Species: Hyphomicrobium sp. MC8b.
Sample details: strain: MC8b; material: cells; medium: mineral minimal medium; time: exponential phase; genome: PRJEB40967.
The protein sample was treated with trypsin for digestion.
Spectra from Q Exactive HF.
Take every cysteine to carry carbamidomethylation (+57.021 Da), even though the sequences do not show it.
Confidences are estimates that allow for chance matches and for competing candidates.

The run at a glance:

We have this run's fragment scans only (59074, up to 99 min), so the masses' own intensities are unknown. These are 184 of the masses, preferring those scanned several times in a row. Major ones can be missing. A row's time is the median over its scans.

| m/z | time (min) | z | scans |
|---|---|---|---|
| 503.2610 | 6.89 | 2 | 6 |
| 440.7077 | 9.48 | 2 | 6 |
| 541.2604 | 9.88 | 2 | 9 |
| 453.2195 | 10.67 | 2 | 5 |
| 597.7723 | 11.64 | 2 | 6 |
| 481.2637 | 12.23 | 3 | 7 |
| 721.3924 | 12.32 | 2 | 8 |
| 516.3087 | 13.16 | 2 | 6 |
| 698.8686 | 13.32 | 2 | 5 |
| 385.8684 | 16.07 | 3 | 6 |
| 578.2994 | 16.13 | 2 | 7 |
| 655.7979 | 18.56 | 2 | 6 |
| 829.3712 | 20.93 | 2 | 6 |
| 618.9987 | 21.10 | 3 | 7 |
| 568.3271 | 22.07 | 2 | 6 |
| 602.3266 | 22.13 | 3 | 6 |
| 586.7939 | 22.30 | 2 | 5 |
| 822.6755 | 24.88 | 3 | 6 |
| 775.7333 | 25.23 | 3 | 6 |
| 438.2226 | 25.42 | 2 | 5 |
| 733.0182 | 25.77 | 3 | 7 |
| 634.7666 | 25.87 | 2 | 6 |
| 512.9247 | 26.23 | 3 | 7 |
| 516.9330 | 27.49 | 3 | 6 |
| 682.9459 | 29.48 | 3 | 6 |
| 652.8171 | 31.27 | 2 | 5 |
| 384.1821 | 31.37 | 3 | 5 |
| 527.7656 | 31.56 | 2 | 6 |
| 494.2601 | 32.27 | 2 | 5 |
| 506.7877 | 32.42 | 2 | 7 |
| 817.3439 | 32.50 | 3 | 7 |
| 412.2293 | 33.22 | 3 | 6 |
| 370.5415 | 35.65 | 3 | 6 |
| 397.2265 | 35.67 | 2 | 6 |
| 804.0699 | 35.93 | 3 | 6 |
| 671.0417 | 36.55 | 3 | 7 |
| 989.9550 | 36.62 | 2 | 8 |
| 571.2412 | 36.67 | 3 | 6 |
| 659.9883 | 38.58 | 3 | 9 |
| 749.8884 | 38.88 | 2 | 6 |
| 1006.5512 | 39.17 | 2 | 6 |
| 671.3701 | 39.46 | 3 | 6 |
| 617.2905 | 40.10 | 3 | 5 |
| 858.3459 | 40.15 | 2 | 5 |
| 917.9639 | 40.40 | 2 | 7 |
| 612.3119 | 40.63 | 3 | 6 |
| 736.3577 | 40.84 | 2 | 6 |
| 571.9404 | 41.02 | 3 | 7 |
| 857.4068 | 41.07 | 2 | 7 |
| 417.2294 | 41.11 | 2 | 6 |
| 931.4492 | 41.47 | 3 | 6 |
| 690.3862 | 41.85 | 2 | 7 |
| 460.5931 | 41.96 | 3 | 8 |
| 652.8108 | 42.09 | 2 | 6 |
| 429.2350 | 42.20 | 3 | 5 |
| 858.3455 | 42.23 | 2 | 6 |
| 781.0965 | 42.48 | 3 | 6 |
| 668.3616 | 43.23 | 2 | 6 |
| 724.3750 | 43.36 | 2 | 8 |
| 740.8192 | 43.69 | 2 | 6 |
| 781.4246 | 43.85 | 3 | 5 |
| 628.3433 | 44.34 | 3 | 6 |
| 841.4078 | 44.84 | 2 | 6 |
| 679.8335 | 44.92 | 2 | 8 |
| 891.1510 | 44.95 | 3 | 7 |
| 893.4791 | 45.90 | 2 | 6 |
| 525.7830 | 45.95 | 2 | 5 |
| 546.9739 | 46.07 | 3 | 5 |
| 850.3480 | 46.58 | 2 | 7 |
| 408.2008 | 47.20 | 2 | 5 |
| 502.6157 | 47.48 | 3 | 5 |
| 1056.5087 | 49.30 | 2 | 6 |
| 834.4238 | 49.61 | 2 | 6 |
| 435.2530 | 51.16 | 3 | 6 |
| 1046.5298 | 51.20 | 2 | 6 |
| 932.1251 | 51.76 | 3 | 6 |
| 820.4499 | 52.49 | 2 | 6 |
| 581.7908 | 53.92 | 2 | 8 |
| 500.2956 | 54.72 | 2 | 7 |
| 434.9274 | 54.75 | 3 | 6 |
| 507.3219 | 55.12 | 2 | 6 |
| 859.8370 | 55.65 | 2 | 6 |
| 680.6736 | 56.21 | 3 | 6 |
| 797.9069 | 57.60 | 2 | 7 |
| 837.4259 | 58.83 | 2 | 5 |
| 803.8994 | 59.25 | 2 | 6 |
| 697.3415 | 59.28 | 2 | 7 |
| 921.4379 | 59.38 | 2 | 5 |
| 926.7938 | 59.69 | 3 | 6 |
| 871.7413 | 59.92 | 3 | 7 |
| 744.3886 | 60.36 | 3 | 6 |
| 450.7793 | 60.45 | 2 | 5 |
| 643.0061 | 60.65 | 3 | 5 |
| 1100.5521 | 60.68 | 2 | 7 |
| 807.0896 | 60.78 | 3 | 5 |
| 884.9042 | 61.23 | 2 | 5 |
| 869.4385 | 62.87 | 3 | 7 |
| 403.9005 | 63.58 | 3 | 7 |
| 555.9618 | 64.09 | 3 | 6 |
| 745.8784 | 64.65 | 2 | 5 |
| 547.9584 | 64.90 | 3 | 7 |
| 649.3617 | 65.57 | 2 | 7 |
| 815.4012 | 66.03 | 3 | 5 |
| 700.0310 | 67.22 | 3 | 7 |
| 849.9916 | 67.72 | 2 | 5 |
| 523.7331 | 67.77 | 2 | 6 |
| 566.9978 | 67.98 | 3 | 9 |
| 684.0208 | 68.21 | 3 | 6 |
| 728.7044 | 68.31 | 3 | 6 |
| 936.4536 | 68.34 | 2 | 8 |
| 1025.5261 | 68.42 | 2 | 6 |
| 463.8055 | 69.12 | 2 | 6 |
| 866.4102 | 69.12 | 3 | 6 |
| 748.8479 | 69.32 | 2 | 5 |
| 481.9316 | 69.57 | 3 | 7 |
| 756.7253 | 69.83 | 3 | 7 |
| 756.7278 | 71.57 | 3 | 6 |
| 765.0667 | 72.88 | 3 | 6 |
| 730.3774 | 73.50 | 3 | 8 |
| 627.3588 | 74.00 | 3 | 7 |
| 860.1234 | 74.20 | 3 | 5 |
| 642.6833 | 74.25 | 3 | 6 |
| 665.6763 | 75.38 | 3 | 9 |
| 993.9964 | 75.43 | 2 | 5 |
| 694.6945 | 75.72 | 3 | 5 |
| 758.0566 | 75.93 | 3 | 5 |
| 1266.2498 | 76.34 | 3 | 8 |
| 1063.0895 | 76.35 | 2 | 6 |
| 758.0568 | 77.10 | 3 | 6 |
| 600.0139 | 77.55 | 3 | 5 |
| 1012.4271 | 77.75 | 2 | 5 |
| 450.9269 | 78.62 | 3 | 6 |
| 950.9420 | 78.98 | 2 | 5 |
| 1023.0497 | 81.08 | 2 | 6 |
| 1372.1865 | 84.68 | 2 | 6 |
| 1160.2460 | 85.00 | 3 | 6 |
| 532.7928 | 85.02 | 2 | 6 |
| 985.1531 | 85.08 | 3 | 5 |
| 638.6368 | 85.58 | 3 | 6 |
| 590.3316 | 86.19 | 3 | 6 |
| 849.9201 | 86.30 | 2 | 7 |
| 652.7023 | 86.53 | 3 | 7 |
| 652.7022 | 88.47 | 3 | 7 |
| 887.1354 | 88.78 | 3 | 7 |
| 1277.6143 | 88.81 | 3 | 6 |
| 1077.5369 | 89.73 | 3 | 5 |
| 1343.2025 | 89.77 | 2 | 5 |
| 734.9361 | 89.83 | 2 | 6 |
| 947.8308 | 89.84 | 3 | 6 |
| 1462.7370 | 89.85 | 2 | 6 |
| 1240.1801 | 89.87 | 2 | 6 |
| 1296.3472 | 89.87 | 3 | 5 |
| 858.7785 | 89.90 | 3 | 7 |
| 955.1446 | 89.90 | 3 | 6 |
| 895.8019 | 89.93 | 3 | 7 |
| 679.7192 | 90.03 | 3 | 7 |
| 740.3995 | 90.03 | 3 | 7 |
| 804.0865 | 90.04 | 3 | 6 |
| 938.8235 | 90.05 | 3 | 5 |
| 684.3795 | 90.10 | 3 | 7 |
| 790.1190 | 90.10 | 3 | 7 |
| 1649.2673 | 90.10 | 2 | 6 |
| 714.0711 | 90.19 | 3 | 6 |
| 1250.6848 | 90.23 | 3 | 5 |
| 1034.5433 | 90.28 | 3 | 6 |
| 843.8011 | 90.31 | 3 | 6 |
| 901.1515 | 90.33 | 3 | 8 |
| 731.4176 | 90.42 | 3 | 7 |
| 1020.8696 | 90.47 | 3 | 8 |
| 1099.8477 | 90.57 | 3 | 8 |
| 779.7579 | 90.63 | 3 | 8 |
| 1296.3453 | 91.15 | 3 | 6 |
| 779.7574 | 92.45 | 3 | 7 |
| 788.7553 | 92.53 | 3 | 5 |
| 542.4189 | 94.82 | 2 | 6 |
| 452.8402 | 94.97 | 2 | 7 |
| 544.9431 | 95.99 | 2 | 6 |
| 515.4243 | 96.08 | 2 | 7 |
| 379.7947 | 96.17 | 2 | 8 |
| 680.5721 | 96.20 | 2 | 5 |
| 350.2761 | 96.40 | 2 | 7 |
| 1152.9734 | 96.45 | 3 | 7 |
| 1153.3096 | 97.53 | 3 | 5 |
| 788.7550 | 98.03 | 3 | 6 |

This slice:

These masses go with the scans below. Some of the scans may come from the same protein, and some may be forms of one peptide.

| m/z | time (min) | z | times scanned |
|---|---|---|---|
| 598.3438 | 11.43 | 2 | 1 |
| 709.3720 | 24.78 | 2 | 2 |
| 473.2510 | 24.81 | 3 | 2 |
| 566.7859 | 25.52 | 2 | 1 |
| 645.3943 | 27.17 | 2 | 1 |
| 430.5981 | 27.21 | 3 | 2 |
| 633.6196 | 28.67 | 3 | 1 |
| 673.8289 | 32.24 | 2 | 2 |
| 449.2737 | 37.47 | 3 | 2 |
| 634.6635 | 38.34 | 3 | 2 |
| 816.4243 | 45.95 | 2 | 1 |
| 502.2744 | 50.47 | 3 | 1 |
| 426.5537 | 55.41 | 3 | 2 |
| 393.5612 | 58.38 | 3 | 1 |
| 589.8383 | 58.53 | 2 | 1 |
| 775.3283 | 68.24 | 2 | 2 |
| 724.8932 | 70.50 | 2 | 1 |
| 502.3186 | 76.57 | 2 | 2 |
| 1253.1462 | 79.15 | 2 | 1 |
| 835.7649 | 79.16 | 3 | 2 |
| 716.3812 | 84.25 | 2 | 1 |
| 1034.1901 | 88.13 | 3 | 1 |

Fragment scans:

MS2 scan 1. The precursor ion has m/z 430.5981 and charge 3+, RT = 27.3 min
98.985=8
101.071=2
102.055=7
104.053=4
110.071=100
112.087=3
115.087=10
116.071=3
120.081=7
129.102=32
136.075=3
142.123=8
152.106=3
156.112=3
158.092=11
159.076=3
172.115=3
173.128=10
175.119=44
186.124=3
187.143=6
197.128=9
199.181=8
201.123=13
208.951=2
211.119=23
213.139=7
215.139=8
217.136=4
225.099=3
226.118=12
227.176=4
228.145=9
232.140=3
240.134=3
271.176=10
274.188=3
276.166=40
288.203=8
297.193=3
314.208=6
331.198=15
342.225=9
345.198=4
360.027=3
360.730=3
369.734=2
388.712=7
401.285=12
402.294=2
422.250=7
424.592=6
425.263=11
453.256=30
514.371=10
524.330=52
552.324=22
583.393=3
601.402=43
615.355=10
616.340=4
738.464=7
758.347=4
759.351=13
Interpreted peaks: 175.12 [y1 +R], 288.20 [y2 +L], 401.29 [y3 +L], 514.37 [y4 +L], 601.40 [y5 +S], 738.46 [y6 +H], 369.73 [y6++], 228.15 [b2 +AR], 453.26 [b4 +PQ], 552.32 [b5 +V], 345.20 [b6++ +H], 388.71 [b7++ +S], 158.09 [y1-NH3], 271.18 [y2-NH3], 583.39 [y5-H2O], 360.73 [y6-H2O++], 211.12 [b2-NH3], 425.26 [a4], 524.33 [a5], 424.59 [precursor-H2O+++], 173.13 [int SL-CO], 199.18 [int LL-CO], 201.12 [int SL], 225.10 [int HS], 226.12 [int PQ], 227.18 [int LL], 314.21 [int SLL], 101.07 [Imm-Q], 110.07 [Imm-H], 112.09 [Imm-R-NH3]
Ranked matches:
1. ARPQVHSLLLR, probability 0.99

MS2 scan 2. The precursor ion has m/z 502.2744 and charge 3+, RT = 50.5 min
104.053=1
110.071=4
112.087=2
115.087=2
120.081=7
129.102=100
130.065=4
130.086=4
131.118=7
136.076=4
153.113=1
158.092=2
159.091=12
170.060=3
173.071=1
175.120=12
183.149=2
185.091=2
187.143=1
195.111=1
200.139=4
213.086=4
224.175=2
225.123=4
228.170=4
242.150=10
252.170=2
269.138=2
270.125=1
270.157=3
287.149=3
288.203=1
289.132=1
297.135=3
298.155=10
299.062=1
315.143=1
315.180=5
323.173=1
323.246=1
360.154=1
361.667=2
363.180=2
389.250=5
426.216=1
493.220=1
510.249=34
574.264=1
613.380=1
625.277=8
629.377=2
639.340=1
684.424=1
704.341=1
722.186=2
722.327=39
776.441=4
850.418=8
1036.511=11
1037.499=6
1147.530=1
Interpreted peaks: 175.12 [y1 +R], 363.18 [y3 +GM], 510.25 [y4 +F], 625.28 [y5 +D], 722.33 [y6 +P], 361.67 [y6++], 850.42 [y7 +K], 228.17 [b2 +VK], 158.09 [y1-NH3], 289.13 [y2-NH3], 493.22 [y4-NH3], 1147.53 [y9-NH3], 574.26 [y9-NH3++], 323.25 [b3-H2O], 185.09 [int PD-CO], 213.09 [int PD], 242.15 [int LQ], 287.15 [int QW-CO], 315.14 [int QW], 315.18 [int WK], 360.15 [int PDF], 104.05 [Imm-M], 112.09 [Imm-R-NH3], 120.08 [Imm-F], 159.09 [Imm-W]
Ranked matches:
1. VKLQWKPDFGMR, probability 0.99

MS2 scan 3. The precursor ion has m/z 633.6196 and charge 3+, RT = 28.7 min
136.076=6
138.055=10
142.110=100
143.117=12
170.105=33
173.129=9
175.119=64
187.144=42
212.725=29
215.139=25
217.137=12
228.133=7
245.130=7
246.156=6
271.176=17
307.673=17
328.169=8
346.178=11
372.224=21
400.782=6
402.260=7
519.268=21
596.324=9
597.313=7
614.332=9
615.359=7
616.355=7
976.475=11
Interpreted peaks: nothing assigned
Ranked matches: no peptide assigned

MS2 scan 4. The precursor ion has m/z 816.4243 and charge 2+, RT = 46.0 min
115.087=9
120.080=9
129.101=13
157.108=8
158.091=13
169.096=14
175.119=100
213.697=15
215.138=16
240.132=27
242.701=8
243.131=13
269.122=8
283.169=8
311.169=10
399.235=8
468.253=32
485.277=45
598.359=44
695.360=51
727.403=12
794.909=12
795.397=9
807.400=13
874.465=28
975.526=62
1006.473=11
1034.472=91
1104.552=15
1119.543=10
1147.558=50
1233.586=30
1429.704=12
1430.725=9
Interpreted peaks: 175.12 [y1 +R], 485.28 [y5], 598.36 [y6 +L], 727.40 [y7 +E], 874.47 [y8 +F], 975.53 [y9 +T], 1104.55 [y10 +E], 1233.59 [y11 +E], 695.36 [y12++ +R], 243.13 [b2 +IE], 399.24 [b3 +R], 1034.47 [b8], 1147.56 [b9 +L], 157.11 [y1-H2O], 158.09 [y1-NH3], 468.25 [y5-NH3], 215.14 [a2], 1006.47 [a8], 807.40 [precursor-H2O++], 169.10 [int PA], 240.13 [int PAA], 311.17 [int PAAA], 120.08 [Imm-F]
Ranked matches:
1. IEREETFELPAAAR, probability 0.99

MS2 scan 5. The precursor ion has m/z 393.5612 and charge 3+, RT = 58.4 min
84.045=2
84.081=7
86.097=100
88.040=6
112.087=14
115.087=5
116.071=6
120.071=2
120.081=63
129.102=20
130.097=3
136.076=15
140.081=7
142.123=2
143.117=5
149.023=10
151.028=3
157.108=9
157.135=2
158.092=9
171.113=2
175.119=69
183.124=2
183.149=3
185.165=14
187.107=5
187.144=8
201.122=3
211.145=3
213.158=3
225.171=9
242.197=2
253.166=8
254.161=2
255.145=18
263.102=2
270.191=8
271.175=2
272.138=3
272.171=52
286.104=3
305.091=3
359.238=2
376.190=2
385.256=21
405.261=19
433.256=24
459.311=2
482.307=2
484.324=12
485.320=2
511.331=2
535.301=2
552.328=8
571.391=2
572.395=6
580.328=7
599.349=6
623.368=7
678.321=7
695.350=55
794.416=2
Interpreted peaks: 175.12 [y1 +R], 272.17 [y2 +P], 385.26 [y3 +I], 484.32 [y4 +V], 599.35 [y5 +D], 270.19 [b2 +RL], 433.26 [b3 +Y], 580.33 [b4 +F], 695.35 [b5 +D], 794.42 [b6 +V], 157.11 [y1-H2O], 158.09 [y1-NH3], 254.16 [y2-H2O], 255.15 [y2-NH3], 253.17 [b2-NH3], 678.32 [b5-NH3], 242.20 [a2], 405.26 [a3], 552.33 [a4], 183.15 [int IP-CO], 185.17 [int VI-CO], 211.15 [int IP], 213.16 [int VI], 263.10 [int FD], 86.10 [Imm-L/I], 88.04 [Imm-D], 112.09 [Imm-R-NH3], 120.08 [Imm-F], 136.08 [Imm-Y]
Ranked matches:
1. RLYFDVIPR, probability 0.99

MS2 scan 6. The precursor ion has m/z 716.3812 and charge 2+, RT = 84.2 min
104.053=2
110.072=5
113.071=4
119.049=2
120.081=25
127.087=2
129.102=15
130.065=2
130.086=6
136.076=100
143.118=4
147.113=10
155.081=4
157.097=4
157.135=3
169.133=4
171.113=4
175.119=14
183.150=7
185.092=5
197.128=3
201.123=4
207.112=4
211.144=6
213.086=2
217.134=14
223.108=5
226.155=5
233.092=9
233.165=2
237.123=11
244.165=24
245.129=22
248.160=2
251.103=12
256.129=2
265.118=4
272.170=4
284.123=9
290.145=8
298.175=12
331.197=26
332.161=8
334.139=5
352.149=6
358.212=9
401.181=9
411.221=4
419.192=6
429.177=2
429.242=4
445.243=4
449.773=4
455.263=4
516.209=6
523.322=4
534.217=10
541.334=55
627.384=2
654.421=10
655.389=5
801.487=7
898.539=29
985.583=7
Interpreted peaks: 147.11 [y1 +K], 244.17 [y2 +P], 331.20 [y3 +S], 541.33 [y5 +PI], 654.42 [y6 +L], 801.49 [y7 +F], 898.54 [y8 +P], 449.77 [y8++], 284.12 [b3 +(pyro)-QAT], 534.22 [b5 +YS], 129.10 [y1-H2O], 130.09 [y1-NH3], 226.16 [y2-H2O], 523.32 [y5-H2O], 429.18 [b4-H2O], 516.21 [b5-H2O], 155.08 [a2], 256.13 [a3], 157.10 [int SP-CO], 183.15 [int LP-CO], 185.09 [int SP], 201.12 [int IS], 211.14 [int LP], 217.13 [int PF-CO], 223.11 [int YS-CO], 233.09 [int YS-H2O], 237.12 [int TY-CO], 245.13 [int PF], 251.10 [int YS], 265.12 [int TY], 298.18 [int PIS], 332.16 [int SPF], 334.14 [int TYS-H2O], 352.15 [int TYS], 358.21 [int PFL], 445.24 [int SPFL], 455.26 [int PFLP], 120.08 [Imm-F], 136.08 [Imm-Y]
Ranked matches:
1. (pyro)-QATYSPFLPISPK, probability 0.99

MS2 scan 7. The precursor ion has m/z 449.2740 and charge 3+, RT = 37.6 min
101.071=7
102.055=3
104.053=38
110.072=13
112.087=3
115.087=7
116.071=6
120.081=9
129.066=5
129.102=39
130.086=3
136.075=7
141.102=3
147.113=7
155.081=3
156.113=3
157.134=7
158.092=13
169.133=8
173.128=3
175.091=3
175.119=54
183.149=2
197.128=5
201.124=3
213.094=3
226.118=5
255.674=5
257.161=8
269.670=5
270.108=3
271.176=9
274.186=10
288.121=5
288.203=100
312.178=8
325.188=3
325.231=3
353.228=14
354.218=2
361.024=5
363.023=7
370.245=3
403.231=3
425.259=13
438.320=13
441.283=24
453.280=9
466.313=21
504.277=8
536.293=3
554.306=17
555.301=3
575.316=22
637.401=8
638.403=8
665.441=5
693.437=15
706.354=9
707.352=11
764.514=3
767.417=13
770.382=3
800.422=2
Interpreted peaks: 175.12 [y1 +R], 312.18 [y2 +H], 425.26 [y3 +L], 554.31 [y4 +E], 767.42 [y7 +GGV], 353.23 [b3 +RPV], 466.31 [b4 +I], 693.44 [b7 +LGG], 158.09 [y1-NH3], 536.29 [y4-H2O], 325.23 [a3], 438.32 [a4], 665.44 [a7], 102.06 [Imm-E], 110.07 [Imm-H], 112.09 [Imm-R-NH3]
Ranked matches:
1. RPVILGGVELHR, probability 0.99

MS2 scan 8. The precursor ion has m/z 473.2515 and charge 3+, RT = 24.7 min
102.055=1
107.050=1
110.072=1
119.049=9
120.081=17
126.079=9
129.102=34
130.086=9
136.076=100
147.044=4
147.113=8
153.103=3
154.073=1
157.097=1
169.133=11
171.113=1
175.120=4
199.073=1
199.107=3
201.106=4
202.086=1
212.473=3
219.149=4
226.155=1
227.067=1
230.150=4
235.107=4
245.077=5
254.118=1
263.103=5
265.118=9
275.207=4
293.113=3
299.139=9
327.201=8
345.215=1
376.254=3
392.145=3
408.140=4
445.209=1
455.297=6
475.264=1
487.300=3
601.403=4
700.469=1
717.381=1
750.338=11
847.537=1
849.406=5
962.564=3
Interpreted peaks: 147.11 [y1 +K], 275.21 [y2 +K], 376.25 [y3 +T], 601.40 [y5 +KP], 700.47 [y6 +V], 847.54 [y7 +F], 962.56 [y8 +D], 129.10 [y1-H2O], 130.09 [y1-NH3], 455.30 [y4-H2O], 299.14 [a2], 171.11 [int PT-CO], 199.11 [int PT], 226.16 [int KP], 227.07 [int ED-H2O], 230.15 [int TK], 235.11 [int DF-CO], 245.08 [int ED], 263.10 [int DF], 265.12 [int YE-CO], 293.11 [int YE], 327.20 [int KPT], 392.15 [int EDF], 408.14 [int YED], 102.06 [Imm-E], 120.08 [Imm-F], 136.08 [Imm-Y]
Ranked matches:
1. YYEDFVKPTKK, probability 0.99

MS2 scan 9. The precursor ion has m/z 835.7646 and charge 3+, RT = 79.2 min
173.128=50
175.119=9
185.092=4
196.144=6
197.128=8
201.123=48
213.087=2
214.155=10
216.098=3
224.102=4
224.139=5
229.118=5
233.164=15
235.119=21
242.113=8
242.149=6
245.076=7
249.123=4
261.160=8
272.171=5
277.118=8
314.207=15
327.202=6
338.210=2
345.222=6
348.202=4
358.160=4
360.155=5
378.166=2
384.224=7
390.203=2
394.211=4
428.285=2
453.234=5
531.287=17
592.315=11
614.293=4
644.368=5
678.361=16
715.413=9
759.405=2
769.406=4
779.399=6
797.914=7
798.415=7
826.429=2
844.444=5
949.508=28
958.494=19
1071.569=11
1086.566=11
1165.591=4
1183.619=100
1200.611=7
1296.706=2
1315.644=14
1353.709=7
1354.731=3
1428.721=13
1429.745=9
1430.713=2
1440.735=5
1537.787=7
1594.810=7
Interpreted peaks: 175.12 [y1 +R], 345.22 [y3 +VA], 531.29 [y5 +GE], 678.36 [y6 +F], 779.40 [y7 +T], 390.20 [y7++], 949.51 [y9 +IG], 1086.57 [y10 +H], 1183.62 [y11 +P], 592.32 [y11++], 1296.71 [y12 +L], 1353.71 [y13 +G], 1440.74 [y14 +S], 1537.79 [y15 +P], 769.41 [y15++], 1594.81 [y16 +G], 797.91 [y16++], 958.49 [y19++ +TGY], 201.12 [b2 +TV], 314.21 [b3 +L], 1165.59 [y11-H2O], 826.43 [b16-H2O++], 173.13 [a2], 185.09 [int PS], 224.10 [int GPS-H2O], 229.12 [int EV], 233.16 [int LF-CO], 235.12 [int PH], 242.11 [int GPS], 249.12 [int TF], 261.16 [int LF], 277.12 [int FE], 348.20 [int LPH], 360.16 [int FET-H2O], 378.17 [int FET], 798.42 [y16++ isotope]
Ranked matches:
1. TVLFETGYGPSGLPHIGTFGEVAR, probability 0.99

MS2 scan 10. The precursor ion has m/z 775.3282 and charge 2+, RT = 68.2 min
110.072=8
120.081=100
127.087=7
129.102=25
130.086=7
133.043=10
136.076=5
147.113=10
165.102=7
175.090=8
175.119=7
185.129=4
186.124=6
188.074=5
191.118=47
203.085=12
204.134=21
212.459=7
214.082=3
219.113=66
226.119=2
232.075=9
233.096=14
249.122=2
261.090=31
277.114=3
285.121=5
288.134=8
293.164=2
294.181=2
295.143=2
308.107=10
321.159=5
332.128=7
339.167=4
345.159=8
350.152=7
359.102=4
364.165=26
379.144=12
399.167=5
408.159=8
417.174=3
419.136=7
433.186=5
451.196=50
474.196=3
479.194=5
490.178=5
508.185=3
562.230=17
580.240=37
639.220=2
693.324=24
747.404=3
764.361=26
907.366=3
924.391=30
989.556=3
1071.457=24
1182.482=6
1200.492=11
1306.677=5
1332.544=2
Interpreted peaks: 147.11 [y1 +K], 204.13 [y2 +G], 364.17 [y3 +C], 451.20 [y4 +S], 580.24 [y5 +E], 693.32 [y6 +I], 764.36 [y7 +A], 924.39 [y8 +C], 1071.46 [y9 +F], 1200.49 [y10 +E], 219.11 [b2 +FA], 350.15 [b3 +M], 479.19 [b4 +E], 129.10 [y1-H2O], 130.09 [y1-NH3], 186.12 [y2-H2O], 433.19 [y4-H2O], 562.23 [y5-H2O], 907.37 [y8-NH3], 1182.48 [y10-H2O], 191.12 [a2], 175.09 [int AM-CO], 185.13 [int AI], 203.09 [int AM], 232.08 [int CA], 233.10 [int ME-CO], 261.09 [int ME], 308.11 [int FC], 332.13 [int AME], 345.16 [int CAI], 379.14 [int FCA], 408.16 [int MEF], 508.19 [int EFCA], 120.08 [Imm-F], 133.04 [Imm-C(cam)]
Ranked matches:
1. FAMEFCAIESCGK, probability 0.99

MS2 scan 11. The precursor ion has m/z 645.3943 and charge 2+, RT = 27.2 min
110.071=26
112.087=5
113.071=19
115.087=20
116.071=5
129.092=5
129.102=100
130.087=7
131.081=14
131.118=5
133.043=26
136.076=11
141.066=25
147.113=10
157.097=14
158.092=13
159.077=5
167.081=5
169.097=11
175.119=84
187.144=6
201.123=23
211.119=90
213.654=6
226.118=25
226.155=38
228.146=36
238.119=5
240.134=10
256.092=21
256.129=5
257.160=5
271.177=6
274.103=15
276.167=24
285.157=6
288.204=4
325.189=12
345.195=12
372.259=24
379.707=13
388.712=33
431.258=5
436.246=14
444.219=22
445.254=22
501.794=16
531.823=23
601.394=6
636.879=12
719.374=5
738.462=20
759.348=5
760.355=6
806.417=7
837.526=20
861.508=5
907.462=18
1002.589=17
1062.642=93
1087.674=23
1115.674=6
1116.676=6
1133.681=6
The same neutral mass as scan 1, in a different charge state and at about the same time. The peaks in common include scan 1's b2, b6++, b7++, y1, y2, y5 and y6.
Interpreted peaks: 175.12 [y1 +R], 288.20 [y2 +L], 601.39 [y5 +SLL], 738.46 [y6 +H], 837.53 [y7 +V], 1062.64 [y9 +PQ], 531.82 [y9++], 228.15 [b2 +AR], 345.20 [b6++], 388.71 [b7++ +S], 445.25 [b8++ +L], 1002.59 [b9 +L], 501.79 [b9++], 1115.67 [b10 +L], 158.09 [y1-NH3], 271.18 [y2-NH3], 211.12 [b2-NH3], 379.71 [b7-H2O++], 436.25 [b8-H2O++], 1087.67 [a10], 636.88 [precursor-NH3++], 201.12 [int SL], 226.12 [int PQ], 325.19 [int PQV], 110.07 [Imm-H], 112.09 [Imm-R-NH3], 1116.68 [b10 isotope]
Ranked matches:
1. ARPQVHSLLLR, probability 0.99

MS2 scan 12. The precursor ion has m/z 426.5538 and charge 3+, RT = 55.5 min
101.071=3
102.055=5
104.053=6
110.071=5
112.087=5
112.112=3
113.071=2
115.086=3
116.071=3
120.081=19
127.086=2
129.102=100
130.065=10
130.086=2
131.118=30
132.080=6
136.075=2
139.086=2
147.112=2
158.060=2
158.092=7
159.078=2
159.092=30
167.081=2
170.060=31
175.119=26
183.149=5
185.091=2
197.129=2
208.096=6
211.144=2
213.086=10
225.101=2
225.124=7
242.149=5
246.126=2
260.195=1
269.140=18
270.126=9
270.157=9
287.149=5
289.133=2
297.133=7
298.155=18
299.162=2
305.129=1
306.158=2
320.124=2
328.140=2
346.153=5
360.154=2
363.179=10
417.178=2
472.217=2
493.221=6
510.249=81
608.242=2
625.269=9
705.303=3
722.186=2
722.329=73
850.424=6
Compared with scan 2, the neutral mass is about 227.16 Da lighter. Recurring here: that scan's y1, y3, y4, y5, y6 and y7.
Interpreted peaks: 175.12 [y1 +R], 306.16 [y2 +M], 363.18 [y3 +G], 510.25 [y4 +F], 625.27 [y5 +D], 722.33 [y6 +P], 850.42 [y7 +K], 242.15 [b2 +LQ], 158.09 [y1-NH3], 289.13 [y2-NH3], 346.15 [y3-NH3], 493.22 [y4-NH3], 705.30 [y6-NH3], 225.12 [b2-NH3], 185.09 [int PD-CO], 213.09 [int PD], 320.12 [int DFG], 360.15 [int PDF], 417.18 [int PDFG], 101.07 [Imm-Q], 104.05 [Imm-M], 112.09 [Imm-R-NH3], 120.08 [Imm-F], 159.09 [Imm-W]
Ranked matches:
1. LQWKPDFGMR, probability 0.99

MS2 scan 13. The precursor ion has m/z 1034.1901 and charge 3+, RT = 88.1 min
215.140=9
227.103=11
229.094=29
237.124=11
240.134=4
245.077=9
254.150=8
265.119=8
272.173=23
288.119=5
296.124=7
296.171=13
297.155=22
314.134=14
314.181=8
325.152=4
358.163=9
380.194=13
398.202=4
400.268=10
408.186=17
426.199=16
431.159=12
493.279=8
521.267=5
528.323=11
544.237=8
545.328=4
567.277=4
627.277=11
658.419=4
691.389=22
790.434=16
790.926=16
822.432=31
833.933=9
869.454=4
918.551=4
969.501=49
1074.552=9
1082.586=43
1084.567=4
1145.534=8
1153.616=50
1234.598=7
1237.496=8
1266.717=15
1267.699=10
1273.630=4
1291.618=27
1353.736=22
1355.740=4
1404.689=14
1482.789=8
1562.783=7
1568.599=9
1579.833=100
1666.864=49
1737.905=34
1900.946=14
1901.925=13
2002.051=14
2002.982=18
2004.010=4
Interpreted peaks: 272.17 [y2 +PR], 400.27 [y3 +K], 528.32 [y4 +Q], 691.39 [y5 +Y], 822.43 [y6 +M], 969.50 [y7 +F], 1082.59 [y8 +L], 1153.62 [y9 +A], 1266.72 [y10 +L], 1353.74 [y11 +S], 1482.79 [y12 +E], 1579.83 [y13 +P], 1666.86 [y14 +S], 833.93 [y14++], 1737.91 [y15 +A], 869.45 [y15++], 1900.95 [y16 +Y], 229.09 [b3 +GNG], 325.15 [b4-NH3], 426.20 [b5-NH3], 215.14 [int LT], 227.10 [int PE], 237.12 [int TY-CO], 245.08 [int DE], 265.12 [int TY], 296.12 [int SPE-H2O], 314.13 [int SPE], 358.16 [int IDE], 431.16 [int DEW], 544.24 [int IDEW]
Ranked matches:
1. GNGLTIDEWLTYASPESLALFMYQKPR, probability 0.99

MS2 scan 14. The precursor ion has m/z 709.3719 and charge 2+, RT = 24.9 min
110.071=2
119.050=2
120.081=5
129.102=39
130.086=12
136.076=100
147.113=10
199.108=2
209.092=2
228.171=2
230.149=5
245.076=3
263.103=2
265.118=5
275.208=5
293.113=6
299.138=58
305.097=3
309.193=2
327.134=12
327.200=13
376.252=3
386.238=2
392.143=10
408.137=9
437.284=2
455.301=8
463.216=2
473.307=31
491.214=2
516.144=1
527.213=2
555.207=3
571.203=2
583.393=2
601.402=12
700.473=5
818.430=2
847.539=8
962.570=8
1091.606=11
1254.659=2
The same neutral mass as scan 8, in a different charge state and at about the same time. The peaks in common include scan 8's y1, y2, y3, y5, y6, y7 and y8.
Interpreted peaks: 147.11 [y1 +K], 275.21 [y2 +K], 376.25 [y3 +T], 473.31 [y4 +P], 601.40 [y5 +K], 700.47 [y6 +V], 847.54 [y7 +F], 962.57 [y8 +D], 1091.61 [y9 +E], 327.13 [b2 +YY], 571.20 [b4 +ED], 129.10 [y1-H2O], 130.09 [y1-NH3], 455.30 [y4-H2O], 583.39 [y5-H2O], 299.14 [a2], 199.11 [int PT], 228.17 [int VK], 230.15 [int TK], 245.08 [int ED], 263.10 [int DF], 265.12 [int YE-CO], 293.11 [int YE], 309.19 [int KPT-H2O], 327.20 [int KPT], 392.14 [int EDF], 408.14 [int YED], 491.21 [int EDFV], 555.21 [int YEDF], 120.08 [Imm-F], 136.08 [Imm-Y]
Ranked matches:
1. YYEDFVKPTKK, probability 0.99

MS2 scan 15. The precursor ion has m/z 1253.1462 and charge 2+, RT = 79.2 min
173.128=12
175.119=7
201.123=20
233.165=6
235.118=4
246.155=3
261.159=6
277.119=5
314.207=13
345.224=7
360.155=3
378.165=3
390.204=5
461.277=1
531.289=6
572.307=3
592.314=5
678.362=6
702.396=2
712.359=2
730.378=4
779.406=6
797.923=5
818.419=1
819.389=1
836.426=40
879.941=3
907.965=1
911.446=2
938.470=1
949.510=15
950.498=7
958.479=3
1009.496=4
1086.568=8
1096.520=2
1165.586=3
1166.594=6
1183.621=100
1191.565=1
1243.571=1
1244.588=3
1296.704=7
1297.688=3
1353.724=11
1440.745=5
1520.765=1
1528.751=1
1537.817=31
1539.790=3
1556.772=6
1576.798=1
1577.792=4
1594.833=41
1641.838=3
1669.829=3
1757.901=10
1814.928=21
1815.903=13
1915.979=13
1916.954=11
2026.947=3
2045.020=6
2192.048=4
The same neutral mass as scan 9, at another charge and at about the same time. The peaks in common include scan 9's y11, y12, y13, y14, y15, y16, y16++ and y19++.
Interpreted peaks: 175.12 [y1 +R], 246.16 [y2 +A], 345.22 [y3 +V], 531.29 [y5 +GE], 678.36 [y6 +F], 779.41 [y7 +T], 836.43 [y8 +G], 949.51 [y9 +I], 1086.57 [y10 +H], 1183.62 [y11 +P], 1296.70 [y12 +L], 1353.72 [y13 +G], 1440.75 [y14 +S], 1537.82 [y15 +P], 1594.83 [y16 +G], 797.92 [y16++], 1757.90 [y17 +Y], 1814.93 [y18 +G], 907.97 [y18++], 1915.98 [y19 +T], 958.48 [y19++], 2045.02 [y20 +E], 2192.05 [y21 +F], 201.12 [b2 +TV], 314.21 [b3 +L], 461.28 [b4 +F], 911.45 [b8], 1556.77 [b15], 818.42 [y8-H2O], 819.39 [y8-NH3], 1166.59 [y11-NH3], 712.36 [y14-NH3++], 1520.77 [y15-NH3], 1576.80 [y16-H2O], 1577.79 [y16-NH3], 572.31 [b5-H2O], 730.38 [b7-H2O], 1191.57 [b12-H2O], 173.13 [a2], 233.17 [int LF-CO], 235.12 [int PH], 261.16 [int LF], 277.12 [int FE], 360.16 [int FET-H2O], 378.17 [int FET], 390.20 [int LFE]
Ranked matches:
1. TVLFETGYGPSGLPHIGTFGEVAR, probability 0.99

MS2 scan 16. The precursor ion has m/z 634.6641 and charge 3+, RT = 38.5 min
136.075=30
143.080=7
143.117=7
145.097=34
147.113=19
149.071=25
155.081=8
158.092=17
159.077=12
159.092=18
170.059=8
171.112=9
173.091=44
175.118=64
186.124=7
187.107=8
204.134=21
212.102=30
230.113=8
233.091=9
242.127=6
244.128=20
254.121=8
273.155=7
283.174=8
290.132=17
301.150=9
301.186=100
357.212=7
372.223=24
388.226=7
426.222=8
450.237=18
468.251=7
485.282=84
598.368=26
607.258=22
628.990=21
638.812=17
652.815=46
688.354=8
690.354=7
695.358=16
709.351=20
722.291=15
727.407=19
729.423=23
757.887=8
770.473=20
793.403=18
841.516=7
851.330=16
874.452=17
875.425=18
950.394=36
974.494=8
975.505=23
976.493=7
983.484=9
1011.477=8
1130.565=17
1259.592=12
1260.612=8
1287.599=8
Against scan 4, the neutral mass is about 270.14 Da heavier. Recurring here: that scan's y1, y5, y6, y7 and y12++.
Interpreted peaks: 175.12 [y1 +R], 388.23 [y4 +AAA], 485.28 [y5 +P], 598.37 [y6 +L], 727.41 [y7 +E], 695.36 [y12++], 652.82 [b10++], 709.35 [b11++ +L], 757.89 [b12++ +P], 793.40 [b13++ +A], 158.09 [y1-NH3], 468.25 [y5-NH3], 254.12 [b2-NH3], 1011.48 [b8-NH3], 1287.60 [b10-NH3], 628.99 [precursor-NH3+++]
Ranked matches:
1. NRIEREETFELPAAAR, probability 0.90
Likely interfering peptide: WMVEDASCNR (2+, m/z 634.26): 607.26 [y5], 722.29 [y6], 851.33 [y7], 950.39 [y8]

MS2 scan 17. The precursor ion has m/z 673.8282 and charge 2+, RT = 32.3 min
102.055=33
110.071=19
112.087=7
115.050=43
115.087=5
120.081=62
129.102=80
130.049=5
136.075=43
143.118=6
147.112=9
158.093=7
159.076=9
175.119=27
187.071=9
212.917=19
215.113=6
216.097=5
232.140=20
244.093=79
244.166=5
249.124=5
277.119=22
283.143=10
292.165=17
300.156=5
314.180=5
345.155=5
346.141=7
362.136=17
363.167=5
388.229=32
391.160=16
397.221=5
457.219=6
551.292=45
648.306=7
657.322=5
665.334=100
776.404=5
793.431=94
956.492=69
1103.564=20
Interpreted peaks: 175.12 [y1 +R], 232.14 [y2 +G], 388.23 [y4 +GV], 551.29 [y5 +Y], 665.33 [y6 +N], 793.43 [y7 +K], 397.22 [y7++], 956.49 [y8 +Y], 1103.56 [y9 +F], 115.05 [b2 +GG], 244.09 [b3 +E], 391.16 [b4 +F], 158.09 [y1-NH3], 215.11 [y2-NH3], 314.18 [y3-NH3], 648.31 [y6-NH3], 776.40 [y7-NH3], 216.10 [a3], 363.17 [a4], 159.08 [int GE-CO], 187.07 [int GE], 249.12 [int EF-CO], 277.12 [int EF], 292.17 [int YK], 102.06 [Imm-E], 112.09 [Imm-R-NH3], 120.08 [Imm-F], 136.08 [Imm-Y]
Ranked matches:
1. GGEFYKNYGVGR, probability 0.99

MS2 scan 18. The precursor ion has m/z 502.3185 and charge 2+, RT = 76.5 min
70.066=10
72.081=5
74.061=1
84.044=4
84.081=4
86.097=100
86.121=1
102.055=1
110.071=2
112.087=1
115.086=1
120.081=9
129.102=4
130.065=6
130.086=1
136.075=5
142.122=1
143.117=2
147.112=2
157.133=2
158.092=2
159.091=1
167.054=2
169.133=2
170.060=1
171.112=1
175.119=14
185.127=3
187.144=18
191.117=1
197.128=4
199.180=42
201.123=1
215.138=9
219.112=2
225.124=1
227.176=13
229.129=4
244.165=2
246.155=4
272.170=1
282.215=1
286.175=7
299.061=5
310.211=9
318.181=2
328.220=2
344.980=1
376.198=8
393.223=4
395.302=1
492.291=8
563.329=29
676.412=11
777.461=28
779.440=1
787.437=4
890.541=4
Interpreted peaks: 175.12 [y1 +R], 246.16 [y2 +A], 393.22 [y3 +F], 492.29 [y4 +V], 563.33 [y5 +A], 676.41 [y6 +I], 777.46 [y7 +T], 890.54 [y8 +L], 227.18 [b2 +LL], 328.22 [b3 +T], 158.09 [y1-NH3], 229.13 [y2-NH3], 376.20 [y3-NH3], 310.21 [b3-H2O], 199.18 [a2], 143.12 [int AV-CO], 157.13 [int IA-CO], 171.11 [int AV], 185.13 [int IA], 187.14 [int LT-CO], 191.12 [int FA-CO], 197.13 [int LT-H2O], 215.14 [int LT], 219.11 [int FA], 286.18 [int TIA], 318.18 [int AVF], 72.08 [Imm-V], 74.06 [Imm-T], 86.10 [Imm-L/I], 112.09 [Imm-R-NH3], 120.08 [Imm-F]
Ranked matches:
1. LLTIAVFAR, probability 0.99

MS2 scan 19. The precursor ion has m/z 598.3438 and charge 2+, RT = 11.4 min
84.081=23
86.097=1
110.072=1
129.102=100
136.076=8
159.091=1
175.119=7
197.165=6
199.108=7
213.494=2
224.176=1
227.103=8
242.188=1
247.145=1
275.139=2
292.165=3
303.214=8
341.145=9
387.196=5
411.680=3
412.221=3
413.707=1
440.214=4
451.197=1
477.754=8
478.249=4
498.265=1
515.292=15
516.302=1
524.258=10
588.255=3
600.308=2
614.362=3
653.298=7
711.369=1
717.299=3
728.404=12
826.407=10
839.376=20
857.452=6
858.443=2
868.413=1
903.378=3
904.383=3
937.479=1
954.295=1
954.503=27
Interpreted peaks: 303.21 [y2 +RK], 515.29 [y4 +PD], 614.36 [y5 +V], 728.40 [y6 +N], 857.45 [y7 +E], 954.50 [y8 +P], 477.75 [y8++], 242.19 [b2 +KI], 129.10 [y1-H2O], 498.27 [y4-NH3], 711.37 [y6-NH3], 937.48 [y8-NH3], 224.18 [b2-H2O], 341.15 [int PEN], 440.21 [int PENV], 84.08 [Imm-K-NH3], 86.10 [Imm-L/I]
Ranked matches:
1. KIPENVPDRK, probability 0.99

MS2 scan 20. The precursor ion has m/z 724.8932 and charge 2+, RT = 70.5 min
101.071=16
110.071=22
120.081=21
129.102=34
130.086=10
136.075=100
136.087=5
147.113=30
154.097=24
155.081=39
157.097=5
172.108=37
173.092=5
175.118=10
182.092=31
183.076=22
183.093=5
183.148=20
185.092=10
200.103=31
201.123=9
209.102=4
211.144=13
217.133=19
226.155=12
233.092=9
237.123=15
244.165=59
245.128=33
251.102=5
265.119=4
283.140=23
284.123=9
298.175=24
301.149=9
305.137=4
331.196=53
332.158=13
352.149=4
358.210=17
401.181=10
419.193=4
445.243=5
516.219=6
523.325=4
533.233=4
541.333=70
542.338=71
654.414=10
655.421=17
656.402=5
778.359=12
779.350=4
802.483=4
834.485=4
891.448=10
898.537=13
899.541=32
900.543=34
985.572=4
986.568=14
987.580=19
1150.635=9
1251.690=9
Compared with scan 6, this peptide measures about 17.02 Da heavier. The peaks in common include scan 6's y1, y2, y3, y5, y6 and y8. Shifted by that mass: that scan's b3 to 301.15.
Interpreted peaks: 147.11 [y1 +K], 244.17 [y2 +P], 331.20 [y3 +S], 541.33 [y5 +PI], 654.41 [y6 +L], 898.54 [y8 +PF], 985.57 [y9 +S], 200.10 [b2 +QA], 301.15 [b3 +T], 129.10 [y1-H2O], 130.09 [y1-NH3], 226.16 [y2-H2O], 523.33 [y5-H2O], 182.09 [b2-H2O], 183.08 [b2-NH3], 283.14 [b3-H2O], 284.12 [b3-NH3], 533.23 [b5-H2O], 101.07 [a1], 172.11 [a2], 155.08 [int AT-H2O], 157.10 [int SP-CO], 173.09 [int AT], 183.15 [int LP-CO], 185.09 [int SP], 201.12 [int IS], 211.14 [int LP], 217.13 [int PF-CO], 233.09 [int YS-H2O], 237.12 [int TY-CO], 245.13 [int PF], 251.10 [int YS], 265.12 [int TY], 298.18 [int PIS], 332.16 [int SPF], 352.15 [int TYS], 358.21 [int PFL], 445.24 [int SPFL], 120.08 [Imm-F], 136.08 [Imm-Y], 183.09 [b2-H2O isotope]
Ranked matches:
1. QATYSPFLPISPK, probability 0.99

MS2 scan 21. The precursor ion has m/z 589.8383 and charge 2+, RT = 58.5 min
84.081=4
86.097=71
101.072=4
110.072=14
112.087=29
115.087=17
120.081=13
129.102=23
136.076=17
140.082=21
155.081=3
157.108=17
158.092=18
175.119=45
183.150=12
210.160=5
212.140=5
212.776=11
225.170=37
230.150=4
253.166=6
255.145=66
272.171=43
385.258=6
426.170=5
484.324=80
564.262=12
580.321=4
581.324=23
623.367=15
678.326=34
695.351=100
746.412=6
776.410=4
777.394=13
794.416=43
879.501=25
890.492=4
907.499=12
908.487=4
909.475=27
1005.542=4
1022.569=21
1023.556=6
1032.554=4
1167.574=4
The same neutral mass as scan 5, at another charge and at about the same time. Recurring here: scan 5's b4, b5, b6, y1, y2, y3 and y4.
Interpreted peaks: 175.12 [y1 +R], 272.17 [y2 +P], 385.26 [y3 +I], 484.32 [y4 +V], 746.41 [y6 +FD], 909.48 [y7 +Y], 1022.57 [y8 +L], 580.32 [b4], 695.35 [b5 +D], 794.42 [b6 +V], 907.50 [b7 +I], 157.11 [y1-H2O], 158.09 [y1-NH3], 255.15 [y2-NH3], 1005.54 [y8-NH3], 253.17 [b2-NH3], 678.33 [b5-NH3], 776.41 [b6-H2O], 777.39 [b6-NH3], 879.50 [a7], 581.32 [precursor-NH3++], 86.10 [Imm-L/I], 112.09 [Imm-R-NH3], 120.08 [Imm-F], 136.08 [Imm-Y]
Ranked matches:
1. RLYFDVIPR, probability 0.99

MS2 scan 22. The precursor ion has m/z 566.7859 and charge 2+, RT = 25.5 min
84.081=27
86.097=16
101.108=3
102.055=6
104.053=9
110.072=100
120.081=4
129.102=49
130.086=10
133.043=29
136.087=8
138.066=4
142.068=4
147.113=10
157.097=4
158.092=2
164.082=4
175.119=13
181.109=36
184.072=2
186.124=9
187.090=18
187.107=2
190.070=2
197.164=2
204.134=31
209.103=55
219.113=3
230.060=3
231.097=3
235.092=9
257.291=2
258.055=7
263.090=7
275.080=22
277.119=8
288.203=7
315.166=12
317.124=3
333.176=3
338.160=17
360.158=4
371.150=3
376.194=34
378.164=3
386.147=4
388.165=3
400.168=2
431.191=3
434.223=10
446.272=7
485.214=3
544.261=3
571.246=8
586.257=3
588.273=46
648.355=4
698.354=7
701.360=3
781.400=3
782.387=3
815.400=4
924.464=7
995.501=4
Interpreted peaks: 147.11 [y1 +K], 204.13 [y2 +G], 333.18 [y3 +E], 434.22 [y4 +T], 648.36 [y6 +TL], 924.46 [y8 +FE], 995.50 [y9 +A], 209.10 [b2 +HA], 485.21 [b4 +FE], 586.26 [b5 +T], 129.10 [y1-H2O], 130.09 [y1-NH3], 186.12 [y2-H2O], 187.11 [y2-NH3], 315.17 [y3-H2O], 338.16 [b3-H2O], 782.39 [b7-H2O], 181.11 [a2], 219.11 [int AF], 231.10 [int ET], 277.12 [int FE], 360.16 [int FET-H2O], 378.16 [int FET], 84.08 [Imm-K-NH3], 86.10 [Imm-L/I], 101.11 [Imm-K], 102.06 [Imm-E], 110.07 [Imm-H], 120.08 [Imm-F]
Ranked matches:
1. HAFETLTEGK, probability 0.99

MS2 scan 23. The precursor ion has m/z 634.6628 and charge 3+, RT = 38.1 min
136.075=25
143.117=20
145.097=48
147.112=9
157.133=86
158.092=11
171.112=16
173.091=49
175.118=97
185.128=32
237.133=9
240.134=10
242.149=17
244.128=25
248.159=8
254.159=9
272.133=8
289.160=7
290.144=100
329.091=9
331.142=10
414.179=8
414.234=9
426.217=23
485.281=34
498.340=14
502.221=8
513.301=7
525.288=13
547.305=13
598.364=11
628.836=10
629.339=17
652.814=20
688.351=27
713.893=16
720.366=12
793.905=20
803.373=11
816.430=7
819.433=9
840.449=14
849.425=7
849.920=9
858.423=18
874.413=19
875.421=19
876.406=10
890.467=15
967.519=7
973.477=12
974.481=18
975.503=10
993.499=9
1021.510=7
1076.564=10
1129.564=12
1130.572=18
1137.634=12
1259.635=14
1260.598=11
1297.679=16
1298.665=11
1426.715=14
The same precursor as scan 16 and at about the same time. Recurring here: that scan's b10++, y1, y5 and y6.
Interpreted peaks: 175.12 [y1 +R], 485.28 [y5], 598.36 [y6 +L], 816.43 [y14++], 652.81 [b10++], 158.09 [y1-NH3]
Ranked matches:
1. NRIEREETFELPAAAR, probability 0.90
Likely interfering peptide: TAAVAVKEGVVADYVHNR (3+, m/z 633.67): 173.09 [b2], 244.13 [b3], 289.16 [y2], 414.23 [b5], 426.22 [y3], 513.30 [b6], 525.29 [y4], 688.35 [y5], 803.37 [y6], 874.41 [y7], 973.48 [y8], 1129.56 [y10]

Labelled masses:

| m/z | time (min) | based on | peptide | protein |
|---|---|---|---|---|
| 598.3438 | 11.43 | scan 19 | KIPENVPDRK | lysS |
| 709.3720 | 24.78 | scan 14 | YYEDFVKPTKK | lysS |
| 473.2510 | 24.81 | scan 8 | YYEDFVKPTKK | lysS |
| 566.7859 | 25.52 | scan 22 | HAFETLTEGK | lysS |
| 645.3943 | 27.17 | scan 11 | ARPQVHSLLLR | MoxR-like ATPase (A0A1I7NHD5) |
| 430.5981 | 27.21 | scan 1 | ARPQVHSLLLR | MoxR-like ATPase (A0A1I7NHD5) |
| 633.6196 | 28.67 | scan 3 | no label | - |
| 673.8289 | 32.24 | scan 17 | GGEFYKNYGVGR | NADH dehydrogenase (Quinone) (N0BFG3) |
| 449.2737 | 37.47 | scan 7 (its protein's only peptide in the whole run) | RPVILGGVELHR | Indolepyruvate decarboxylase (A0A1I7NUC7) (rests on one peptide) |
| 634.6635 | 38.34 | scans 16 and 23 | NRIEREETFELPAAAR | MoxR-like ATPase (A0A1I7NHD5) |
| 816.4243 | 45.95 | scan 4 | IEREETFELPAAAR | MoxR-like ATPase (A0A1I7NHD5) |
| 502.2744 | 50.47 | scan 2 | VKLQWKPDFGMR | lysS |
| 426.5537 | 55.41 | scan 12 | LQWKPDFGMR | lysS |
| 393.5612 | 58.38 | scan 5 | RLYFDVIPR | lysS |
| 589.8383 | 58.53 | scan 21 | RLYFDVIPR | lysS |
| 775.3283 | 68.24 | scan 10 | FAMEFCAIESCGK | NADH dehydrogenase (Quinone) (N0BFG3) |
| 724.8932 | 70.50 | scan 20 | QATYSPFLPISPK | lysS |
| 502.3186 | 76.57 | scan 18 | LLTIAVFAR | MoxR-like ATPase (A0A1I7NHD5) |
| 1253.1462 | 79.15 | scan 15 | TVLFETGYGPSGLPHIGTFGEVAR | lysS |
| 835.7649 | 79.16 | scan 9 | TVLFETGYGPSGLPHIGTFGEVAR | lysS |
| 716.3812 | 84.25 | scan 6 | (pyro)-QATYSPFLPISPK | lysS |
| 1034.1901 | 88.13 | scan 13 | GNGLTIDEWLTYASPESLALFMYQKPR | lysS |

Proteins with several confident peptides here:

- Scans 1, 4, 11, 16, 18 and 23: 4 peptides of MoxR-like ATPase (SAMN04488557_2197, A0A1I7NHD5, Hyphomicrobium facile). These scans cover residues 48-56, 135-145 and 171-186 of its 353 residues.
- Scans 2, 5, 6, 8, 9, 12, 13, 14, 15, 19, 20, 21 and 22: 9 peptides of Lysine--tRNA ligase (lysS, A0A1I7MXR0, Hyphomicrobium facile). These scans cover residues 42-65, 71-80, 97-106, 190-202, 240-251, 306-332, 336-344 and 433-443 of its 550 residues.
- Scans 10 and 17: 2 peptides of NADH dehydrogenase (Quinone) (HYPDE_35918, N0BFG3, Hyphomicrobium denitrificans). These scans cover residues 321-332 and 430-442 of its 521 residues.